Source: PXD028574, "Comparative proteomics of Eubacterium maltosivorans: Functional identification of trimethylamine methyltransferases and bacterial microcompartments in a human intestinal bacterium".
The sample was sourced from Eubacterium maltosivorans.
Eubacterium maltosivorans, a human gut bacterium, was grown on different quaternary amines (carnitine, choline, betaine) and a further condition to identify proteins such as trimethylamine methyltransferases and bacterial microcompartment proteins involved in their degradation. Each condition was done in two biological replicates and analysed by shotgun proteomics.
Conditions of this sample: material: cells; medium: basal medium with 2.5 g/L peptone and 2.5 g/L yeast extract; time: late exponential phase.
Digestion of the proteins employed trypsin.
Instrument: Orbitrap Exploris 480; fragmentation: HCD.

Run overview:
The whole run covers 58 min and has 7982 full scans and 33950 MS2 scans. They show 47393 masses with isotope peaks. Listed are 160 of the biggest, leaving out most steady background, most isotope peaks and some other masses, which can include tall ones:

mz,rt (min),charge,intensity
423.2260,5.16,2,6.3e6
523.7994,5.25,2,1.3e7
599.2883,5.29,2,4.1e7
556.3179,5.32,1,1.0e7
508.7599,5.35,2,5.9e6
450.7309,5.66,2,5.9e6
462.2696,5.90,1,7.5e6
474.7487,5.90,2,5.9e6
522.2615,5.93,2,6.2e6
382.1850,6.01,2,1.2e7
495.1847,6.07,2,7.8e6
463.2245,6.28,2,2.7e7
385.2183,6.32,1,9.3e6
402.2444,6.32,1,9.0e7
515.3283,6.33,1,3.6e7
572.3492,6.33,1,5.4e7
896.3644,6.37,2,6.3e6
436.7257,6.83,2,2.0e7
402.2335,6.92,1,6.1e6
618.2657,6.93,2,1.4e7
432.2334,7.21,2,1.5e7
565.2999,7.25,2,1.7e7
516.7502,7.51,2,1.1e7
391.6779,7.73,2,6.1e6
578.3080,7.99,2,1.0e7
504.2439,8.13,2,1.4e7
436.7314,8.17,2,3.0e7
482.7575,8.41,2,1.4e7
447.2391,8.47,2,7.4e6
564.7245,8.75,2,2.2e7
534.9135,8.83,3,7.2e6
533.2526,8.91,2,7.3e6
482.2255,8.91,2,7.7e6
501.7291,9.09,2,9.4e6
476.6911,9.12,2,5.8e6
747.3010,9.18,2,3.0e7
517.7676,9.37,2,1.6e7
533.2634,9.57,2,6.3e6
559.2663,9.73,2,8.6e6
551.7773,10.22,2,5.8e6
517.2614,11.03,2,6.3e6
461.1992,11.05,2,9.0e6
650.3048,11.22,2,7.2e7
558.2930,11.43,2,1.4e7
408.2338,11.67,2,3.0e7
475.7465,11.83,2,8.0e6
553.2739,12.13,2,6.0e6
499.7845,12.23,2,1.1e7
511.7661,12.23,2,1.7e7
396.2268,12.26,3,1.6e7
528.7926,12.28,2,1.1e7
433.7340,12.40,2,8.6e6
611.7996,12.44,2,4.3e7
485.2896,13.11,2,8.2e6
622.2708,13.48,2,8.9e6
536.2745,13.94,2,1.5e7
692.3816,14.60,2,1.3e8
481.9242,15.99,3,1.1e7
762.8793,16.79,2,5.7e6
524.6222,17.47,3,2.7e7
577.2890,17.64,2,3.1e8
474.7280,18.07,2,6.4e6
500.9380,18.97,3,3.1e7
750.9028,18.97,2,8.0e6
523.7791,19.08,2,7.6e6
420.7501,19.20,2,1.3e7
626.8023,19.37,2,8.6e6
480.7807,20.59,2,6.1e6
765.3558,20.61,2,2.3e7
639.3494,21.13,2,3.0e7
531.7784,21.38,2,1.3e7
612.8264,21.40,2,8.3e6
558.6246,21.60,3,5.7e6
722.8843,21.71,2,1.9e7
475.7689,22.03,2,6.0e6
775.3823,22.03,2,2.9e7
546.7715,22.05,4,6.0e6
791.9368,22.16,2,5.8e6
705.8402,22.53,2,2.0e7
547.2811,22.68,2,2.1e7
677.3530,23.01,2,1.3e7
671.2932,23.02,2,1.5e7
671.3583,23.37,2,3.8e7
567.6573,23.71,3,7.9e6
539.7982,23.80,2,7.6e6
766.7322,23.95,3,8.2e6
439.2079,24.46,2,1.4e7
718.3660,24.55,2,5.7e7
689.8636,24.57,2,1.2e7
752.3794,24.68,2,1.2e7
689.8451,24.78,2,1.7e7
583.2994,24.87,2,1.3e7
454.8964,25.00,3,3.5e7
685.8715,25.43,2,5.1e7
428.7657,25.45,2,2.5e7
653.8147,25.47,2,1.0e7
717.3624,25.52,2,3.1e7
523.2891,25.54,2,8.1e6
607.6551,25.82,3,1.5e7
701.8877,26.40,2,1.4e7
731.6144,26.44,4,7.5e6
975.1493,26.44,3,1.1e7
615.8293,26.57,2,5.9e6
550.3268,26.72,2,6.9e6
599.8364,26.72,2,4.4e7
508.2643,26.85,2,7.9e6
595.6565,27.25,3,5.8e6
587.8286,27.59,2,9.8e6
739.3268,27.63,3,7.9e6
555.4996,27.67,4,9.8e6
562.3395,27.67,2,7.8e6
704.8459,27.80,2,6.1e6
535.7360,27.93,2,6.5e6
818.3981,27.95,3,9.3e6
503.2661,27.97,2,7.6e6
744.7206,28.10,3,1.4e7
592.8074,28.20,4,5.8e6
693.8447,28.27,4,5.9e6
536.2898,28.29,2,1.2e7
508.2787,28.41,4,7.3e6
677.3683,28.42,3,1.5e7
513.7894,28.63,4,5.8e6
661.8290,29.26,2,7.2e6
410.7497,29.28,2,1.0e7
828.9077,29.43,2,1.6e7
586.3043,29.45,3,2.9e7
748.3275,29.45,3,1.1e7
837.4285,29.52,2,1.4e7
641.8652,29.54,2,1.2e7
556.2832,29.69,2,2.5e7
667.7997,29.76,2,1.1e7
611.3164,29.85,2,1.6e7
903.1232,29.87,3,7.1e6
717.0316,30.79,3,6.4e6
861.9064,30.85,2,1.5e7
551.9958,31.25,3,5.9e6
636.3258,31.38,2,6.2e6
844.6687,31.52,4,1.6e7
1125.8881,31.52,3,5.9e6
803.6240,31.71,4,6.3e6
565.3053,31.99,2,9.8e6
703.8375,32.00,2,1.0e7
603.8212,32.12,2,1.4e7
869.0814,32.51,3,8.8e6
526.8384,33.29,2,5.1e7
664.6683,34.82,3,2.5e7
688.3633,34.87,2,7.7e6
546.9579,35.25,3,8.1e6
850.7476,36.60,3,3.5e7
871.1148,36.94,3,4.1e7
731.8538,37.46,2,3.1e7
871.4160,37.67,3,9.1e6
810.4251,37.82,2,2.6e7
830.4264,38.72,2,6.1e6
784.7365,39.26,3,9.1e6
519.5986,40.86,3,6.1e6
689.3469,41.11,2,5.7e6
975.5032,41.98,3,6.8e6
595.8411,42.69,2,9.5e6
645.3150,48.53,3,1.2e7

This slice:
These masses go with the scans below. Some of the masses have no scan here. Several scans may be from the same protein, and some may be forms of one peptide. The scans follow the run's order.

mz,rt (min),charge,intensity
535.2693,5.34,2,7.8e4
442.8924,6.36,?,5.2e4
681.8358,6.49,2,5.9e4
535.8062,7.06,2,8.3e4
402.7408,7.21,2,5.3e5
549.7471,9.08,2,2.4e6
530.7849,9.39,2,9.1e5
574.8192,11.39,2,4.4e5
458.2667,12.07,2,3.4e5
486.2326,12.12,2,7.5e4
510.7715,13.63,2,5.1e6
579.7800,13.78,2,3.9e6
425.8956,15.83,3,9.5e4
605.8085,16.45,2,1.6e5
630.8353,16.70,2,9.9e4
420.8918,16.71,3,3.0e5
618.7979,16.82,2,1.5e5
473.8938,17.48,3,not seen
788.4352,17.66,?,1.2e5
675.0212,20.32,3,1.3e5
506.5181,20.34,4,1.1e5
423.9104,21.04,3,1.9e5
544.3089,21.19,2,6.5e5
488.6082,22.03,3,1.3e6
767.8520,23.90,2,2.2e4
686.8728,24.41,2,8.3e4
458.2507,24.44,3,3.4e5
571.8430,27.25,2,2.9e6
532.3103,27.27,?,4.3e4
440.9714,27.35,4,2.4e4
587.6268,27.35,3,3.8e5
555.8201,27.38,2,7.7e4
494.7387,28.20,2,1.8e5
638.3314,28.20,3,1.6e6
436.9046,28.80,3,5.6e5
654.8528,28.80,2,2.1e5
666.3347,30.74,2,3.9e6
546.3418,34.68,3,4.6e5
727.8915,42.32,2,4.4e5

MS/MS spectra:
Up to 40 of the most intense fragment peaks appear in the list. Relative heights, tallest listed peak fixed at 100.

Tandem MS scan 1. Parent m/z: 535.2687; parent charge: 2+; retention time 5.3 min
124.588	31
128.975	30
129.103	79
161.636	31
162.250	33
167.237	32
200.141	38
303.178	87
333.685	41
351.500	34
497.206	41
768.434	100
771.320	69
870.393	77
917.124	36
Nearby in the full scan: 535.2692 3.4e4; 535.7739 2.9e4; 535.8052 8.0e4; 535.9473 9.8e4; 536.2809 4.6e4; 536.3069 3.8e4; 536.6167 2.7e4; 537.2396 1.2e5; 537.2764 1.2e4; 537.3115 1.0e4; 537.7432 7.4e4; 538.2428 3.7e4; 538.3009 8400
Possible identities:
* AKVYSQMDK (probable, 90%)
Labelled peaks:
y6 771.32
y7 870.39
b2 200.14
y1-18 129.10

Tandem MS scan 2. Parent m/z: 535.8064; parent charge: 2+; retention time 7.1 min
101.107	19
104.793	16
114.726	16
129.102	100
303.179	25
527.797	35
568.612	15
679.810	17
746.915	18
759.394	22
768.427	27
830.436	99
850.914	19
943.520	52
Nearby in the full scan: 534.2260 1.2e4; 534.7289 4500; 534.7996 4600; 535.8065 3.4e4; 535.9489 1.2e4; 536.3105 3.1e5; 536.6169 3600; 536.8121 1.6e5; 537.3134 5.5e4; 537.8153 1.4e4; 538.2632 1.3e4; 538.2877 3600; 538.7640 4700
Possible identities:
* KLGRPTDQR (uncertain, 50%)
Labelled peaks:
y2 303.18
b7 768.43
a1 101.11

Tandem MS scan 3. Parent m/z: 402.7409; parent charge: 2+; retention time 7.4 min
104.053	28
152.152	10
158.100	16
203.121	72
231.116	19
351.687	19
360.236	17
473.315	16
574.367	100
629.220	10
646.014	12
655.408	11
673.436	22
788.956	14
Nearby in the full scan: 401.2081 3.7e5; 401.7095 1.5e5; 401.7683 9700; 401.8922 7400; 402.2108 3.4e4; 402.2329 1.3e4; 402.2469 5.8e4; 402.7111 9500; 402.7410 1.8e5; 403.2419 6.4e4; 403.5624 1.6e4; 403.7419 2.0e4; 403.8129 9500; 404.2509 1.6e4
Possible identities:
* MVTLGKR (secure, 99%)
Labelled peaks:
y3 360.24
y4 473.32
y5 574.37
y6 673.44
b2 231.12
a2 203.12
Imm-M 104.05

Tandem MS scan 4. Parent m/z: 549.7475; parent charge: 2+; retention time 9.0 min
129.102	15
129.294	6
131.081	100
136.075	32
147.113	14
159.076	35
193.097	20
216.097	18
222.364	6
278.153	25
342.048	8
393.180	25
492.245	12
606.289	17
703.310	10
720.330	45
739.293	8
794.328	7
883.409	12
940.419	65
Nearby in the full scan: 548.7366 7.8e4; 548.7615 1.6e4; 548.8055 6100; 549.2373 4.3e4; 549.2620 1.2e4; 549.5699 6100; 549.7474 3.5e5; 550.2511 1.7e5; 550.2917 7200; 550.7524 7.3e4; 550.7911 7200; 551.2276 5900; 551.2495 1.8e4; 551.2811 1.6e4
Possible identities:
* SAGYNNVDMK (secure, 99%)
Labelled peaks:
y1 147.11
y2 278.15
y3 393.18
y4 492.25
y5 606.29
y6 720.33
y7 883.41
y8 940.42
b2 159.08
b3 216.10
y1-18 129.10
y6-17 703.31
a2 131.08
Imm-Y 136.08

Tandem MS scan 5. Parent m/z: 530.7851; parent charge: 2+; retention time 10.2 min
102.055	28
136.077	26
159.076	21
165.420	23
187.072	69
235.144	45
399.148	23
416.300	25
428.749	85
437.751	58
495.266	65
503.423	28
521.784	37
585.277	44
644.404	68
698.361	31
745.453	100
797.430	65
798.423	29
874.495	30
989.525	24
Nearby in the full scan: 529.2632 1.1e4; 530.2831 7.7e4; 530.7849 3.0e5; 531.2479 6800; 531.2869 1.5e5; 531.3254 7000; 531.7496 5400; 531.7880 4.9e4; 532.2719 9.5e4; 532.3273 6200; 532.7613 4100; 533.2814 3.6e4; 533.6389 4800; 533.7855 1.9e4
Possible identities:
* ADETIDRLK (secure, 99%)
Labelled peaks:
y3 416.30
y5 644.40
y6 745.45
y7 874.50
y7^2 437.75
y8 989.53
y8^2 495.27
b2 187.07
y7-18^2 428.75
b4-18 399.15
a2 159.08
prec-18^2 521.78
Imm-E 102.06

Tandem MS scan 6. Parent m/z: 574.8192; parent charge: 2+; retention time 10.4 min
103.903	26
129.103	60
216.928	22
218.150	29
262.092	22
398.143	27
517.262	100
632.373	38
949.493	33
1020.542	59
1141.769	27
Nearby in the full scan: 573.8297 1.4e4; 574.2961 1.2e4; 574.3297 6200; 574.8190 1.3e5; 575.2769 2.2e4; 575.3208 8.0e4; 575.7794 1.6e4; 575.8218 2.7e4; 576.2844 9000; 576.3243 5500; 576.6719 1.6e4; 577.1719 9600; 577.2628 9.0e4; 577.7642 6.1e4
Possible identities:
* KAGYLVPSDAK (probable, 90%)
Labelled peaks:
y2 218.15
y5 517.26
y9 949.49
y10 1020.54
b6 632.37
y1-18 129.10

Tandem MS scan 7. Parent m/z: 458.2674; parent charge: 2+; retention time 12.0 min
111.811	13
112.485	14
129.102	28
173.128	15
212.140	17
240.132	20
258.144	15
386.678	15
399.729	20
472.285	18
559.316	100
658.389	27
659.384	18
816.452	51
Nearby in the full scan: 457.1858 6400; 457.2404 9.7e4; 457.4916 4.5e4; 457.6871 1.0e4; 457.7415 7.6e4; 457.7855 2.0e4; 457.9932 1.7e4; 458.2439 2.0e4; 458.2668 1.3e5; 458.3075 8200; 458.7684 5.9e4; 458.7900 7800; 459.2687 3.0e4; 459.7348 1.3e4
Possible identities:
* VGTVSLSPR (secure, 99%)
Labelled peaks:
y4 472.29
y5 559.32
y6 658.39
y8 816.45
b3 258.14
b3-18 240.13
a2 129.10

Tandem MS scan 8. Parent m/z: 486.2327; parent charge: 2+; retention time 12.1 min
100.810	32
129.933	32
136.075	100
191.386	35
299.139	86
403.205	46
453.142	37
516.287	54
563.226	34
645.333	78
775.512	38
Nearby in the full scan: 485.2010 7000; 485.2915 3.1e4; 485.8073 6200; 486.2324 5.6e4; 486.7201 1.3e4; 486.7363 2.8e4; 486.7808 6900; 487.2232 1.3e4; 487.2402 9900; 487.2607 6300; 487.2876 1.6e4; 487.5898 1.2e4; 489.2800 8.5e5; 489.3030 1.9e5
Possible identities:
* YYEIGNGR (probable, 90%)
Labelled peaks:
y4 403.21
y5 516.29
y6 645.33
a2 299.14
Imm-Y 136.08

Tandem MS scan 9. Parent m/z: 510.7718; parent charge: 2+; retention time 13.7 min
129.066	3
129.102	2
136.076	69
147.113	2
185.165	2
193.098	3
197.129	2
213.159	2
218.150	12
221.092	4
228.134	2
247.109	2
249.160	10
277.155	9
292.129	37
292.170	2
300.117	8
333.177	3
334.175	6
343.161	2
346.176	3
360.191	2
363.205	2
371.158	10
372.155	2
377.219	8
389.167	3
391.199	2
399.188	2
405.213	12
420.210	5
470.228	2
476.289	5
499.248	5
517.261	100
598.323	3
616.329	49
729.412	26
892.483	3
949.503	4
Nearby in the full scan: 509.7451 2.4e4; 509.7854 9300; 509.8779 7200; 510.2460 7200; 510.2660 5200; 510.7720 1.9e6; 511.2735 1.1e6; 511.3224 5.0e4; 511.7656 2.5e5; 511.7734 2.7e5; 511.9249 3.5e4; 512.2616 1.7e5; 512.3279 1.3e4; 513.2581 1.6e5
Compared with scan 6, this peptide measures about 128.09 Da lighter. Shared peaks include that scan's y2, y5 and y9.
Possible identities:
* AGYLVPSDAK (secure, 99%)
Labelled peaks:
y1 147.11
y2 218.15
y3 333.18
y4 420.21
y5 517.26
y6 616.33
y7 729.41
y8 892.48
y9 949.50
b2 129.07
b3 292.13
b4 405.21
y1-18 129.10
y5-18 499.25
y6-18 598.32
a4 377.22
int. LV-28 185.17
int. GY-28 193.10
int. VP 197.13
int. LV 213.16
int. GY 221.09
int. YL-28 249.16
int. YL 277.16
int. PSD 300.12
int. GYL 334.18
int. PSDA 371.16
int. VPSD 399.19
Imm-Y 136.08

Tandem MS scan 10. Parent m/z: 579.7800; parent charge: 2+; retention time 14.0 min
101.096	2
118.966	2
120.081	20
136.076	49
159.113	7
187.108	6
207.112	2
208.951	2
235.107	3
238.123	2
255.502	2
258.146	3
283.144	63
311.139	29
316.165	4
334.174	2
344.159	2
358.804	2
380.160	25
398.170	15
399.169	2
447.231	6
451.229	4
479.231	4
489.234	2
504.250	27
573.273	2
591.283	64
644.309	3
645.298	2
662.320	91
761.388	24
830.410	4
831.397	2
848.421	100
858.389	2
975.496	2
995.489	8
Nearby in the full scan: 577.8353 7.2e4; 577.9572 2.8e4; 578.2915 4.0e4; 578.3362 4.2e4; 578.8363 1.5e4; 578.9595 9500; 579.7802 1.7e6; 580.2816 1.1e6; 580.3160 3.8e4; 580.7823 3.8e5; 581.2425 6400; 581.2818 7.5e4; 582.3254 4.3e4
Possible identities:
* YFSVASGGGTGR (secure, 99%)
Labelled peaks:
y5 447.23
y6 504.25
y7 591.28
y8 662.32
y9 761.39
y10 848.42
y11 995.49
b2 311.14
b3 398.17
y3-17 316.17
y7-18 573.27
y8-18 644.31
y8-17 645.30
y10-18 830.41
y10-17 831.40
b3-18 380.16
b4-18 479.23
a2 283.14
int. SV-28 159.11
int. SV 187.11
int. FS-28 207.11
int. FS 235.11
int. SVA 258.15
int. FSV 334.17
Imm-F 120.08
Imm-Y 136.08

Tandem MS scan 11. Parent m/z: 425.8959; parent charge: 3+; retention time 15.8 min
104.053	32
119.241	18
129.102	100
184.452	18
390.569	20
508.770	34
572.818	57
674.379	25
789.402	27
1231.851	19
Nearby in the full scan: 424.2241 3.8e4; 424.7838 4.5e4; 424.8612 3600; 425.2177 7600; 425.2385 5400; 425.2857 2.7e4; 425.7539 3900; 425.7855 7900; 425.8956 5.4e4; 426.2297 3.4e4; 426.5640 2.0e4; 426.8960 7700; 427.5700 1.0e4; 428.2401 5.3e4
Possible identities:
* MKNLDELKER (probable, 90%)
Labelled peaks:
y5 674.38
y6 789.40
y8^2 508.77
y9^2 572.82
Imm-M 104.05

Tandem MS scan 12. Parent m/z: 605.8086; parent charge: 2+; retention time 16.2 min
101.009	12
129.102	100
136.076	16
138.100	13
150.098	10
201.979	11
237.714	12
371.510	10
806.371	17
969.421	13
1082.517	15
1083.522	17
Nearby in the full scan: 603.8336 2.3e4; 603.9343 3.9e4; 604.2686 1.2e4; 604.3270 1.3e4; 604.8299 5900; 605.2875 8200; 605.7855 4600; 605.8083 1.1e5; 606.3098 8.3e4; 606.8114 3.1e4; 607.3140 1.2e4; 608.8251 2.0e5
Possible identities:
* KYEIEQSWK (uncertain, 60%)
Labelled peaks:
y8 1082.52
y1-18 129.10
Imm-Y 136.08
y8 M+1 1083.52

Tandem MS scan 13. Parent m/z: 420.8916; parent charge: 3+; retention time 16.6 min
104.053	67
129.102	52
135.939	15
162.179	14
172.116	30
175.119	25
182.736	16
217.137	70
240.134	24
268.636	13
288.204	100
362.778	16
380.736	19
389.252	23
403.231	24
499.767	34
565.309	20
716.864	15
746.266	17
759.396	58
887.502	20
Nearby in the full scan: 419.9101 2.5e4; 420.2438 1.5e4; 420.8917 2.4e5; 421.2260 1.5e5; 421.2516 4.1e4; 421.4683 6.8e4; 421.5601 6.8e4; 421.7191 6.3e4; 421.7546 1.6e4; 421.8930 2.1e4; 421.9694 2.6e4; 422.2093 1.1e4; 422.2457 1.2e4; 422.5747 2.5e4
Possible identities:
* MIEKENLDIR (secure, 99%)
Labelled peaks:
y1 175.12
y2 288.20
y3 403.23
y6 759.40
y7 887.50
y9^2 565.31
y8-18^2 499.77
a2 217.14
Imm-M 104.05

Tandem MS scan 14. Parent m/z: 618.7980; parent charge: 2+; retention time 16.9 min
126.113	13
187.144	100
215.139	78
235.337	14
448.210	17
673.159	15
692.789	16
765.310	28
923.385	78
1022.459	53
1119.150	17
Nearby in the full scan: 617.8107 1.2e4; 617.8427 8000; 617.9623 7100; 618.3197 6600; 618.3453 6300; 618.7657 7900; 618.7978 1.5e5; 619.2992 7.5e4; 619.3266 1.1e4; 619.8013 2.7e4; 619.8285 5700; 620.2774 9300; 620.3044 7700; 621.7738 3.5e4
Possible identities:
* TLVSAADMDSAR (probable, 90%)
Labelled peaks:
y4 448.21
y7 765.31
y9 923.39
y10 1022.46
b2 215.14
a2 187.14

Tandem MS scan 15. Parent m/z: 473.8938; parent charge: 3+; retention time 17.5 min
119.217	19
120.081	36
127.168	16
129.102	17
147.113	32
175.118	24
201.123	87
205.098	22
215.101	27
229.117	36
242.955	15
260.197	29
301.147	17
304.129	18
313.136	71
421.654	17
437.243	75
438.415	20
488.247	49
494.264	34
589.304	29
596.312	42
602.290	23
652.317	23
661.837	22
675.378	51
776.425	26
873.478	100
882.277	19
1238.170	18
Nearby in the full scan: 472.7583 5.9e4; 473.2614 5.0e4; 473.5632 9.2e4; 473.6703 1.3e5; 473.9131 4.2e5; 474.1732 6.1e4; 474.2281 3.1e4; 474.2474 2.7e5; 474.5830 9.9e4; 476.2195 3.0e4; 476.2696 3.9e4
Possible identities: unknown

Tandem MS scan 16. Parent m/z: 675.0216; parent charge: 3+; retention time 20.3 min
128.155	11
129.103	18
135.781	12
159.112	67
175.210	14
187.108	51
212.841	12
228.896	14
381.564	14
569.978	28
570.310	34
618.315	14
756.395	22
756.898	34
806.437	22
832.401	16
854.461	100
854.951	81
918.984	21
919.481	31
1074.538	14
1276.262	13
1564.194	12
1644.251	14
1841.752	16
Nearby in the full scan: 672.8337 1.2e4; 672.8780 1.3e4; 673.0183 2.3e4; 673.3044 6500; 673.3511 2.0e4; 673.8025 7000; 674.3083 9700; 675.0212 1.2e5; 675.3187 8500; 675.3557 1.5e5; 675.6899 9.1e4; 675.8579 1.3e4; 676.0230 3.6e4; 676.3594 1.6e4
Possible identities:
* SVEPVYIRPSYAEEQKK (probable, 90%)
Labelled peaks:
y10^2 618.32
y12^2 756.40
y14^2 854.46
y14^3 569.98
y15^2 918.98
b2 187.11
y1-18 129.10
a2 159.11
y14^3 M+1 570.31
y12^2 M+1 756.90
y15^2 M+1 919.48

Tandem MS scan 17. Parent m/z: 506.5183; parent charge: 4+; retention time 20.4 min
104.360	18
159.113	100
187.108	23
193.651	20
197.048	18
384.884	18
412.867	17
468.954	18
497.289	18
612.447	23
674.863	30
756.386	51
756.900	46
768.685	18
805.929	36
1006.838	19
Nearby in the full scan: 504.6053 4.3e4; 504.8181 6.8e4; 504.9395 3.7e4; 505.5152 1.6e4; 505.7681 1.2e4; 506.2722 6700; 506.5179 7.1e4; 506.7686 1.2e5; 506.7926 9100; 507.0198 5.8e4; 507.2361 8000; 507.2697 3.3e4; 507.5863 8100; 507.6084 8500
Possible identities:
* SVEPVYIRPSYAEEQKK (probable, 90%)
Labelled peaks:
y11^2 674.86
y12^2 756.39
y13^2 805.93
b2 187.11
a2 159.11

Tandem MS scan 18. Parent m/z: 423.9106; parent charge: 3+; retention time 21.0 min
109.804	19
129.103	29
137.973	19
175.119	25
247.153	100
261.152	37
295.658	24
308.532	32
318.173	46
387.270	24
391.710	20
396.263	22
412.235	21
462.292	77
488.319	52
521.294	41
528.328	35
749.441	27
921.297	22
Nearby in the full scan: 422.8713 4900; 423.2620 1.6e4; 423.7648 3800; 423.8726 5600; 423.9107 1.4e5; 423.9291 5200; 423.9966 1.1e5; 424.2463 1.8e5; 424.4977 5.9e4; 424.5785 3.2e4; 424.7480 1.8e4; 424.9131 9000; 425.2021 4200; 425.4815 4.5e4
Possible identities:
* IRGGHNFTLVR (secure, 99%)
Labelled peaks:
y1 175.12
y3 387.27
y4 488.32
y6 749.44
b5 521.29
b5^2 261.15
b6^2 318.17
b7^2 391.71

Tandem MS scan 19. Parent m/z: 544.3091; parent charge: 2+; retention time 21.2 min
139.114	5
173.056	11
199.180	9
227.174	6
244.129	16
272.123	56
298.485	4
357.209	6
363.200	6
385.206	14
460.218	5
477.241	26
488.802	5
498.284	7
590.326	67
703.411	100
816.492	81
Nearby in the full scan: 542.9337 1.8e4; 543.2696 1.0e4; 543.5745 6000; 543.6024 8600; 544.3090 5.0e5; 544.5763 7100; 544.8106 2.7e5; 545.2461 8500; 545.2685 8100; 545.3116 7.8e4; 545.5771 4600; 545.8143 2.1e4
Possible identities:
* DGVILINTSR (secure, 99%)
Labelled peaks:
y3 363.20
y4 477.24
y5 590.33
y6 703.41
y7 816.49
b2 173.06
b3 272.12
b4 385.21
b5 498.28
y4-17 460.22
a3 244.13
int. IL-28 199.18
int. IL 227.17

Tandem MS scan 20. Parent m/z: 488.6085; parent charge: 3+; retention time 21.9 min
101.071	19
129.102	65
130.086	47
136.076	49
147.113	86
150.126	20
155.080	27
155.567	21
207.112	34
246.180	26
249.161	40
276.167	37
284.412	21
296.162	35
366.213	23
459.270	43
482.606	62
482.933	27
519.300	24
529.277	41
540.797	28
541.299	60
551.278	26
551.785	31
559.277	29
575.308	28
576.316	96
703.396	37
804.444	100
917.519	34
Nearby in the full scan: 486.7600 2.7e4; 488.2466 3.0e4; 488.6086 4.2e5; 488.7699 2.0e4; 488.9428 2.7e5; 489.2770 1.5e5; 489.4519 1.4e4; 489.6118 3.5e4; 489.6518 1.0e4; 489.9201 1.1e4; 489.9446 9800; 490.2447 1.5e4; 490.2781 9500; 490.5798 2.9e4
Possible identities:
* QALAYITKDDVVK (secure, 99%)
Labelled peaks:
y1 147.11
y2 246.18
y5 575.31
y6 703.40
y7 804.44
y8 917.52
y8^2 459.27
y9^2 540.80
y10^2 576.32
y1-18 129.10
y1-17 130.09
b3-17 296.16
b4-18 366.21
b5-18 529.28
b10-18^2 551.28
a1 101.07
prec-18^3 482.61
prec-17^3 482.93
Imm-Y 136.08

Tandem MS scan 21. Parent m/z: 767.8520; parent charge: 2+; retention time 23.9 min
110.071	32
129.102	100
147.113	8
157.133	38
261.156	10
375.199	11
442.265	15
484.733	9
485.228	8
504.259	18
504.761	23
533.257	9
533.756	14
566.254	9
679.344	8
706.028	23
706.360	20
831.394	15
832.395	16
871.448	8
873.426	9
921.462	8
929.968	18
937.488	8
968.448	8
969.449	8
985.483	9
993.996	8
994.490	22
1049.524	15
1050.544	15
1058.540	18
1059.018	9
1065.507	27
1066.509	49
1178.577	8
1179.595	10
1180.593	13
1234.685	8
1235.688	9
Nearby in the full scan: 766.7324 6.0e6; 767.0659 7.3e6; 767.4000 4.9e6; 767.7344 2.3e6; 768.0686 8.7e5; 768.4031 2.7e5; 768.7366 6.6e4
Possible identities: unidentified
Some peaks fit a peptide that may have been co-isolated: AIKELDEAHILPHGGDQVNNK/3 at m/z 766.73, with y1 147.11, y2 261.16, y3 375.20, b4 442.27, y8 831.39, y9 968.45, y10 1065.51

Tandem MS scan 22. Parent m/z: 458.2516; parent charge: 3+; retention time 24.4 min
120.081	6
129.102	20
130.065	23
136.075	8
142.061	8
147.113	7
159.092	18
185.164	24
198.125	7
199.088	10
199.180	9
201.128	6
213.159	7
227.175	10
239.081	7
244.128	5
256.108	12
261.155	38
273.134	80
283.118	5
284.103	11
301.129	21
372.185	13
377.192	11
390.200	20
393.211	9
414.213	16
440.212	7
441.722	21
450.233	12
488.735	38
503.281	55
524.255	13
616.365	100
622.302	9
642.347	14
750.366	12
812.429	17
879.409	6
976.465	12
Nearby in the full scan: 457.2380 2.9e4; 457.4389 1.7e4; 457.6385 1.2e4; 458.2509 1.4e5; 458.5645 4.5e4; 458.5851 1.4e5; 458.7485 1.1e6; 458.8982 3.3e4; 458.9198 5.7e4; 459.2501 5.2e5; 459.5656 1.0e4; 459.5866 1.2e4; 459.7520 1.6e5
Possible identities:
* VLIAPEGAHFYR (secure, 99%)
Labelled peaks:
y4 622.30
y6 750.37
y7 879.41
y7^2 440.21
y8 976.47
y8^2 488.74
y9^2 524.26
b2 213.16
a2 185.16
Imm-F 120.08
Imm-Y 136.08

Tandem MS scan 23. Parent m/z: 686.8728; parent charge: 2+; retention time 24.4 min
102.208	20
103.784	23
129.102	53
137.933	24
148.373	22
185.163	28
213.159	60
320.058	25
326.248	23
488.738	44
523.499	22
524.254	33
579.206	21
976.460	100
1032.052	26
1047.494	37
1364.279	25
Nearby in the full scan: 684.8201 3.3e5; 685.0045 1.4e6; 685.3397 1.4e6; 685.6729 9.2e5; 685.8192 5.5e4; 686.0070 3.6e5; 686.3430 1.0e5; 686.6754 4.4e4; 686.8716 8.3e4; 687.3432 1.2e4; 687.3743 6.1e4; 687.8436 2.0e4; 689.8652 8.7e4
The same neutral mass as scan 22, at another charge and at about the same time. The peaks in common include scan 22's b2, y8, y8^2 and y9^2.
Possible identities:
* VLIAPEGAHFYR (probable, 90%)
Labelled peaks:
y8 976.46
y8^2 488.74
y9 1047.49
y9^2 524.25
b2 213.16
b3 326.25
a2 185.16

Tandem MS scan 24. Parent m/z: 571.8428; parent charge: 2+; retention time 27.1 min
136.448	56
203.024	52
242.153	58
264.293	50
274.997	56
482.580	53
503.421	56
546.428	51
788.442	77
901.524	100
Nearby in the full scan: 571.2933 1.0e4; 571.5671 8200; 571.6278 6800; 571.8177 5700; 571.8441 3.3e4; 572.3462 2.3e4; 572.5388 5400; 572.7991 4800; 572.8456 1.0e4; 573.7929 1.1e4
Possible identities:
* GALIDTQALIK (uncertain, 60%)
Labelled peaks:
y7 788.44
y8 901.52
b3 242.15

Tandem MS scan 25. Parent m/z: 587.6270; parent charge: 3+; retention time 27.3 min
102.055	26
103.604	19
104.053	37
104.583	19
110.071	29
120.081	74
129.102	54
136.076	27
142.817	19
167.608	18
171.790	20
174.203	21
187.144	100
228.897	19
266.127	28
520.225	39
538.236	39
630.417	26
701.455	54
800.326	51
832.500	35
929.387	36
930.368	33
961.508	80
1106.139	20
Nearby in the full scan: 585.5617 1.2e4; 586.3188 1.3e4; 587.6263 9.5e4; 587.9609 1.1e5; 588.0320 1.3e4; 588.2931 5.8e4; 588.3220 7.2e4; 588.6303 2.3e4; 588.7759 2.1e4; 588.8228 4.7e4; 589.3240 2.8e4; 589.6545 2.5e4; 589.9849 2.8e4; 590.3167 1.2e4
Possible identities:
* HQNASFDEMAEIIKK (probable, 90%)
Labelled peaks:
y5 630.42
y6 701.46
y7 832.50
b2 266.13
b5 538.24
b7 800.33
b8 929.39
y1-18 129.10
b5-18 520.23
Imm-E 102.06
Imm-M 104.05
Imm-H 110.07
Imm-F 120.08

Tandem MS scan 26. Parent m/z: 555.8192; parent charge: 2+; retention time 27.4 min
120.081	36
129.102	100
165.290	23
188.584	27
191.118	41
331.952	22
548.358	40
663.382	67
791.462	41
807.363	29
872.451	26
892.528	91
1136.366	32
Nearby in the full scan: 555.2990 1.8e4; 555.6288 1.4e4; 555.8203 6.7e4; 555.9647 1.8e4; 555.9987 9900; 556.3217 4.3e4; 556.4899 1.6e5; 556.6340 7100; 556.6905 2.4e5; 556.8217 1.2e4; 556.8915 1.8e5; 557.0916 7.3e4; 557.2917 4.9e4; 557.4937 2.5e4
Possible identities:
* AFTKDFLLR (secure, 99%)
Labelled peaks:
y4 548.36
y5 663.38
y6 791.46
y7 892.53
a2 191.12
Imm-F 120.08

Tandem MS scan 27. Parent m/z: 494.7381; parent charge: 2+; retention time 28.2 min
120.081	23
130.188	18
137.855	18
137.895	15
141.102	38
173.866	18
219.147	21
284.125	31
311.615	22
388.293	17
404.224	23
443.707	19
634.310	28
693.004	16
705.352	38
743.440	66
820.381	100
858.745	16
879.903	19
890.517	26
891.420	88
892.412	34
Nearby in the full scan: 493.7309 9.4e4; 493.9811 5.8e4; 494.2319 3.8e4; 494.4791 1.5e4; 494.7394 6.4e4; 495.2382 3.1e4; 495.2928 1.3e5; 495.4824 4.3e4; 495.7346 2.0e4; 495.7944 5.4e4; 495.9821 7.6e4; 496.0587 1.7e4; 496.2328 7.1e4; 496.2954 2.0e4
Possible identities:
* PADATETQR (secure, 99%)
Labelled peaks:
y3 404.22
y5 634.31
y6 705.35
y7 820.38
y8 891.42
b3 284.13
a2 141.10

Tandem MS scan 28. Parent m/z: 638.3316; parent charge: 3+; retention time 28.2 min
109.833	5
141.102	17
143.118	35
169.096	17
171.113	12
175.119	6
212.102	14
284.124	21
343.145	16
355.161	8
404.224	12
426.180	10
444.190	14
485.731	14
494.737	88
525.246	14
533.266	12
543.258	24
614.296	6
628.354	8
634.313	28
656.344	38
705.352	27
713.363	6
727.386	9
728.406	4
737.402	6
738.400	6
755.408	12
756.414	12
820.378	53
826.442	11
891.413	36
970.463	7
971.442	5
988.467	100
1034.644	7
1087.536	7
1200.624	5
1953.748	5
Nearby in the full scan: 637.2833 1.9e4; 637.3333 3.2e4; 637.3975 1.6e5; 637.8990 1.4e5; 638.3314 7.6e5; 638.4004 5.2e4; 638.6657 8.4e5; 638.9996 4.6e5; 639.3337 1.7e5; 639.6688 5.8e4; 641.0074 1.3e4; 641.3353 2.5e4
Against scan 27, this peptide measures about 924.51 Da heavier. The two peak together, so the shorter may have broken off the longer in the ion source. The peaks in common include that scan's y3, y5, y6, y7 and y8.
Possible identities:
* AVPNMTVLVPADATETQR (secure, 99%)
Labelled peaks:
y1 175.12
y3 404.22
y4 533.27
y5 634.31
y6 705.35
y7 820.38
y8 891.41
y9 988.47
y9^2 494.74
y10 1087.54
y11 1200.62
b2 171.11
b6 614.30
b7 713.36
b8 826.44
y9-18 970.46
y9-17 971.44
y9-18^2 485.73
a2 143.12
int. PA-28 141.10
int. PA 169.10
int. PN 212.10
int. PAD 284.12
int. PNM 343.15
int. PADA 355.16
int. PNMT 444.19
int. PNMTV 543.26
int. PNMTVL 656.34

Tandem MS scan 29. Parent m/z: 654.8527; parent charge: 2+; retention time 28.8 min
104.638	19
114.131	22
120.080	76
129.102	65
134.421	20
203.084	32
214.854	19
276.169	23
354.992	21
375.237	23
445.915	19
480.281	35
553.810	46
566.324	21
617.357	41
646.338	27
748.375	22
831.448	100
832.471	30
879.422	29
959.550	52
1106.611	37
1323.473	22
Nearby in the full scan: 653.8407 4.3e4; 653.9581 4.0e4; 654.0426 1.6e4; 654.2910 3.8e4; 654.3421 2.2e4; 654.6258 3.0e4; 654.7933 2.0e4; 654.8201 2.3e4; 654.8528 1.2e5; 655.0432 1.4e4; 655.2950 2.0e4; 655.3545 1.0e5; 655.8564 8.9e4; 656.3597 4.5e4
Possible identities:
* AMFKDVLETVR (secure, 99%)
Labelled peaks:
y3 375.24
y5 617.36
y7 831.45
y8 959.55
y8^2 480.28
y9 1106.61
y9^2 553.81
b2 203.08
prec-17^2 646.34
int. FK 276.17
Imm-F 120.08

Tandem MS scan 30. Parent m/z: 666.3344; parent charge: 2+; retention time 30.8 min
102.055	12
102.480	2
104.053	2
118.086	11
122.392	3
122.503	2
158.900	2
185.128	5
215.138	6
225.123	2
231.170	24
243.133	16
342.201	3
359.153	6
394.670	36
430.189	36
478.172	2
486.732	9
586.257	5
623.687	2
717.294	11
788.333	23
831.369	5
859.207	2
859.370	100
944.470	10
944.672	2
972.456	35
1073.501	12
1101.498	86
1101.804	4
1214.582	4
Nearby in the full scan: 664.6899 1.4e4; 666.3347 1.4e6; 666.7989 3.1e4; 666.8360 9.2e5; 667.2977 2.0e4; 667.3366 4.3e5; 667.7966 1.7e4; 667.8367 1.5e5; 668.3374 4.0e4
Possible identities:
* RGDGAEMAAIELV (secure, 99%)
Labelled peaks:
y1 118.09
y2 231.17
b6 586.26
b7 717.29
b7^2 359.15
b8 788.33
b8^2 394.67
b9 859.37
b9^2 430.19
b10 972.46
b10^2 486.73
b11 1101.50
b12 1214.58
y3-18 342.20
a11 1073.50
int. AI 185.13
int. IE-28 215.14
int. IE-18 225.12
int. IE 243.13
Imm-E 102.06
Imm-M 104.05

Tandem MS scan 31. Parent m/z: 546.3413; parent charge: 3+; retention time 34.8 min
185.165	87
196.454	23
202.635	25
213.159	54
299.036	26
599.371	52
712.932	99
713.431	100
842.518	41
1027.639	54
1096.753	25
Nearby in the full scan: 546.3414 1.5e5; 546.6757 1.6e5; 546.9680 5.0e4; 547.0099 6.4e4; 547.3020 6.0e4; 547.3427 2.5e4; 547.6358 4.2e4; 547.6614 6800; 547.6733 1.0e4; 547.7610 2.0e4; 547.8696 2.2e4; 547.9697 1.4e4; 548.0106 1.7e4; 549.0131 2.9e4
Possible identities:
* VILNGLGKDAALIIAR (probable, 90%)
Labelled peaks:
y8 842.52
y10 1027.64
y12^2 599.37
y14^2 712.93
b2 213.16
a2 185.17
y14^2 M+1 713.43

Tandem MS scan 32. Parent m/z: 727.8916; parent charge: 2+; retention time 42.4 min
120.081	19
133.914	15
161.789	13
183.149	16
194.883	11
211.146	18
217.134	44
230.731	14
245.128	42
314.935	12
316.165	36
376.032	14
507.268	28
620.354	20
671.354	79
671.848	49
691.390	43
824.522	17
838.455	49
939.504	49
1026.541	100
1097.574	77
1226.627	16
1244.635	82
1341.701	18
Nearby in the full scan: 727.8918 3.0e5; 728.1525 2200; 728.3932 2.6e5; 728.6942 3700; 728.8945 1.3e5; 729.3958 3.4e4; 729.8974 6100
Possible identities:
* IPFASTFAIFGAGR (secure, 99%)
Labelled peaks:
y5 507.27
y6 620.35
y7 691.39
y8 838.46
y9 939.50
y10 1026.54
y11 1097.57
y12 1244.64
y13 1341.70
y13^2 671.35
b2 211.15
y12-18 1226.63
a2 183.15
int. PF-28 217.13
int. PF 245.13
int. PFA 316.17
Imm-F 120.08

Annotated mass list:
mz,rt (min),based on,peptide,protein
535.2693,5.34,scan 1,AKVYSQMDK,purD
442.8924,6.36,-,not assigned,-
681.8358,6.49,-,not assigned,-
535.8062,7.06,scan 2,KLGRPTDQR (uncertain),"rplQ, if the peptide is right"
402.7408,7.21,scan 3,MVTLGKR,rplQ
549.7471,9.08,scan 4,SAGYNNVDMK,2-hydroxyacid dehydrogenase (A0A4P9C8S8)
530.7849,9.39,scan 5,ADETIDRLK,YtxH domain-containing protein (A0A4P9C3B5)
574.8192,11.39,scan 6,KAGYLVPSDAK,rpmI
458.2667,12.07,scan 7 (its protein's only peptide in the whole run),VGTVSLSPR,nadE (rests on one peptide)
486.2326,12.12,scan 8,YYEIGNGR,MBL fold metallo-hydrolase (A0A4V1GMI0)
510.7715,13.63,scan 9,AGYLVPSDAK,rpmI
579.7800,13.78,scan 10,YFSVASGGGTGR,GGGtGRT protein (A0A4V1GMD3)
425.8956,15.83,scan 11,MKNLDELKER,YtxH domain-containing protein (A0A4P9C3B5)
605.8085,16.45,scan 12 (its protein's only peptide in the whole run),KYEIEQSWK (uncertain),"DUF4316 domain-containing protein (A0A4P9CDH9), if the peptide is right (rests on one peptide)"
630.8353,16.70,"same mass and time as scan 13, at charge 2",MIEKENLDIR,UPF0210 protein CPZ25_004970 (A0A2A5T9U1)
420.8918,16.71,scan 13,MIEKENLDIR,UPF0210 protein CPZ25_004970 (A0A2A5T9U1)
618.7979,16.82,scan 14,TLVSAADMDSAR,polA
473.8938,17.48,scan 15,not assigned,-
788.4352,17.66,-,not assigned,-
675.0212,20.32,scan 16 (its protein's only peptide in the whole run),SVEPVYIRPSYAEEQKK,tsaB (rests on one peptide)
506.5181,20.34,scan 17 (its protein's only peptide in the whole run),SVEPVYIRPSYAEEQKK,tsaB (rests on one peptide)
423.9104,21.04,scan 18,IRGGHNFTLVR,2-oxoacid:acceptor oxidoreductase subunit alpha (A0A4P9CBB2)
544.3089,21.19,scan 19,DGVILINTSR,2-hydroxyacid dehydrogenase (A0A4P9C8S8)
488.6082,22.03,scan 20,QALAYITKDDVVK,rplQ
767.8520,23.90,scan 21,not assigned,-
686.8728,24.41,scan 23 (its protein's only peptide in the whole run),VLIAPEGAHFYR,Nitroreductase Nfs (A0A4P9CEK8) (rests on one peptide)
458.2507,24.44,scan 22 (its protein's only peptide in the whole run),VLIAPEGAHFYR,Nitroreductase Nfs (A0A4P9CEK8) (rests on one peptide)
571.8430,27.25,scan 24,GALIDTQALIK (uncertain),"2-hydroxyacid dehydrogenase (A0A4P9C8S8), if the peptide is right"
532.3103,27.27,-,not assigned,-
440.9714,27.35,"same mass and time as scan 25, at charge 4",HQNASFDEMAEIIKK,UPF0210 protein CPZ25_004970 (A0A2A5T9U1)
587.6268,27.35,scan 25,HQNASFDEMAEIIKK,UPF0210 protein CPZ25_004970 (A0A2A5T9U1)
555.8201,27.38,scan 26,AFTKDFLLR,purD
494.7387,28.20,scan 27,PADATETQR,Transketolase (A0A4P9CAR2)
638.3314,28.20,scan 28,AVPNMTVLVPADATETQR,Transketolase (A0A4P9CAR2)
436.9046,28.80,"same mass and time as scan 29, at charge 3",AMFKDVLETVR,UPF0210 protein CPZ25_004970 (A0A2A5T9U1)
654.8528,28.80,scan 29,AMFKDVLETVR,UPF0210 protein CPZ25_004970 (A0A2A5T9U1)
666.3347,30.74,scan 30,RGDGAEMAAIELV,rplQ
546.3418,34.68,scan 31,VILNGLGKDAALIIAR,GGGtGRT protein (A0A4V1GMD3)
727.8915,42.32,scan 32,IPFASTFAIFGAGR,Transketolase (A0A4P9CAR2)

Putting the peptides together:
- Scans 1 and 26: 2 peptides of Phosphoribosylamine--glycine ligase (purD, A0A4V1GLX6). These scans cover residues 104-112 and 394-402 of its 418 residues.
- Scans 3, 20 and 30: 3 peptides of Large ribosomal subunit protein bL17 (rplQ, A0A4P9C891). These scans cover residues 48-54, 62-74 and 101-113 of its 113 residues. Scan 2 may belong here too.
- Scans 4 and 19: 2 peptides of 2-hydroxyacid dehydrogenase (CPZ25_006790, A0A4P9C8S8). These scans cover residues 76-85 and 222-231 of its 345 residues. Scan 24 may belong here too.
- Scans 5 and 11: 2 peptides of YtxH domain-containing protein (CPZ25_000155, A0A4P9C3B5). These scans cover residues 1-10 and 84-92 of its 119 residues.
- Scans 6 and 9: 2 peptides of Large ribosomal subunit protein bL35 (rpmI, A0A4P9C564). These scans cover residues 46-56 of its 64 residues.
- Scans 10 and 31: 2 peptides of GGGtGRT protein (CPZ25_016665, A0A4V1GMD3). These scans cover residues 151-166 and 253-264 of its 332 residues.
- Scans 13, 25 and 29: 3 peptides of UPF0210 protein CPZ25_004970 (CPZ25_004970, A0A2A5T9U1). These scans cover residues 2-22 and 231-245 of its 452 residues.
- Scans 27, 28 and 32: 3 peptides of Transketolase (CPZ25_010840, A0A4P9CAR2). These scans cover residues 71-84 and 129-146 of its 313 residues.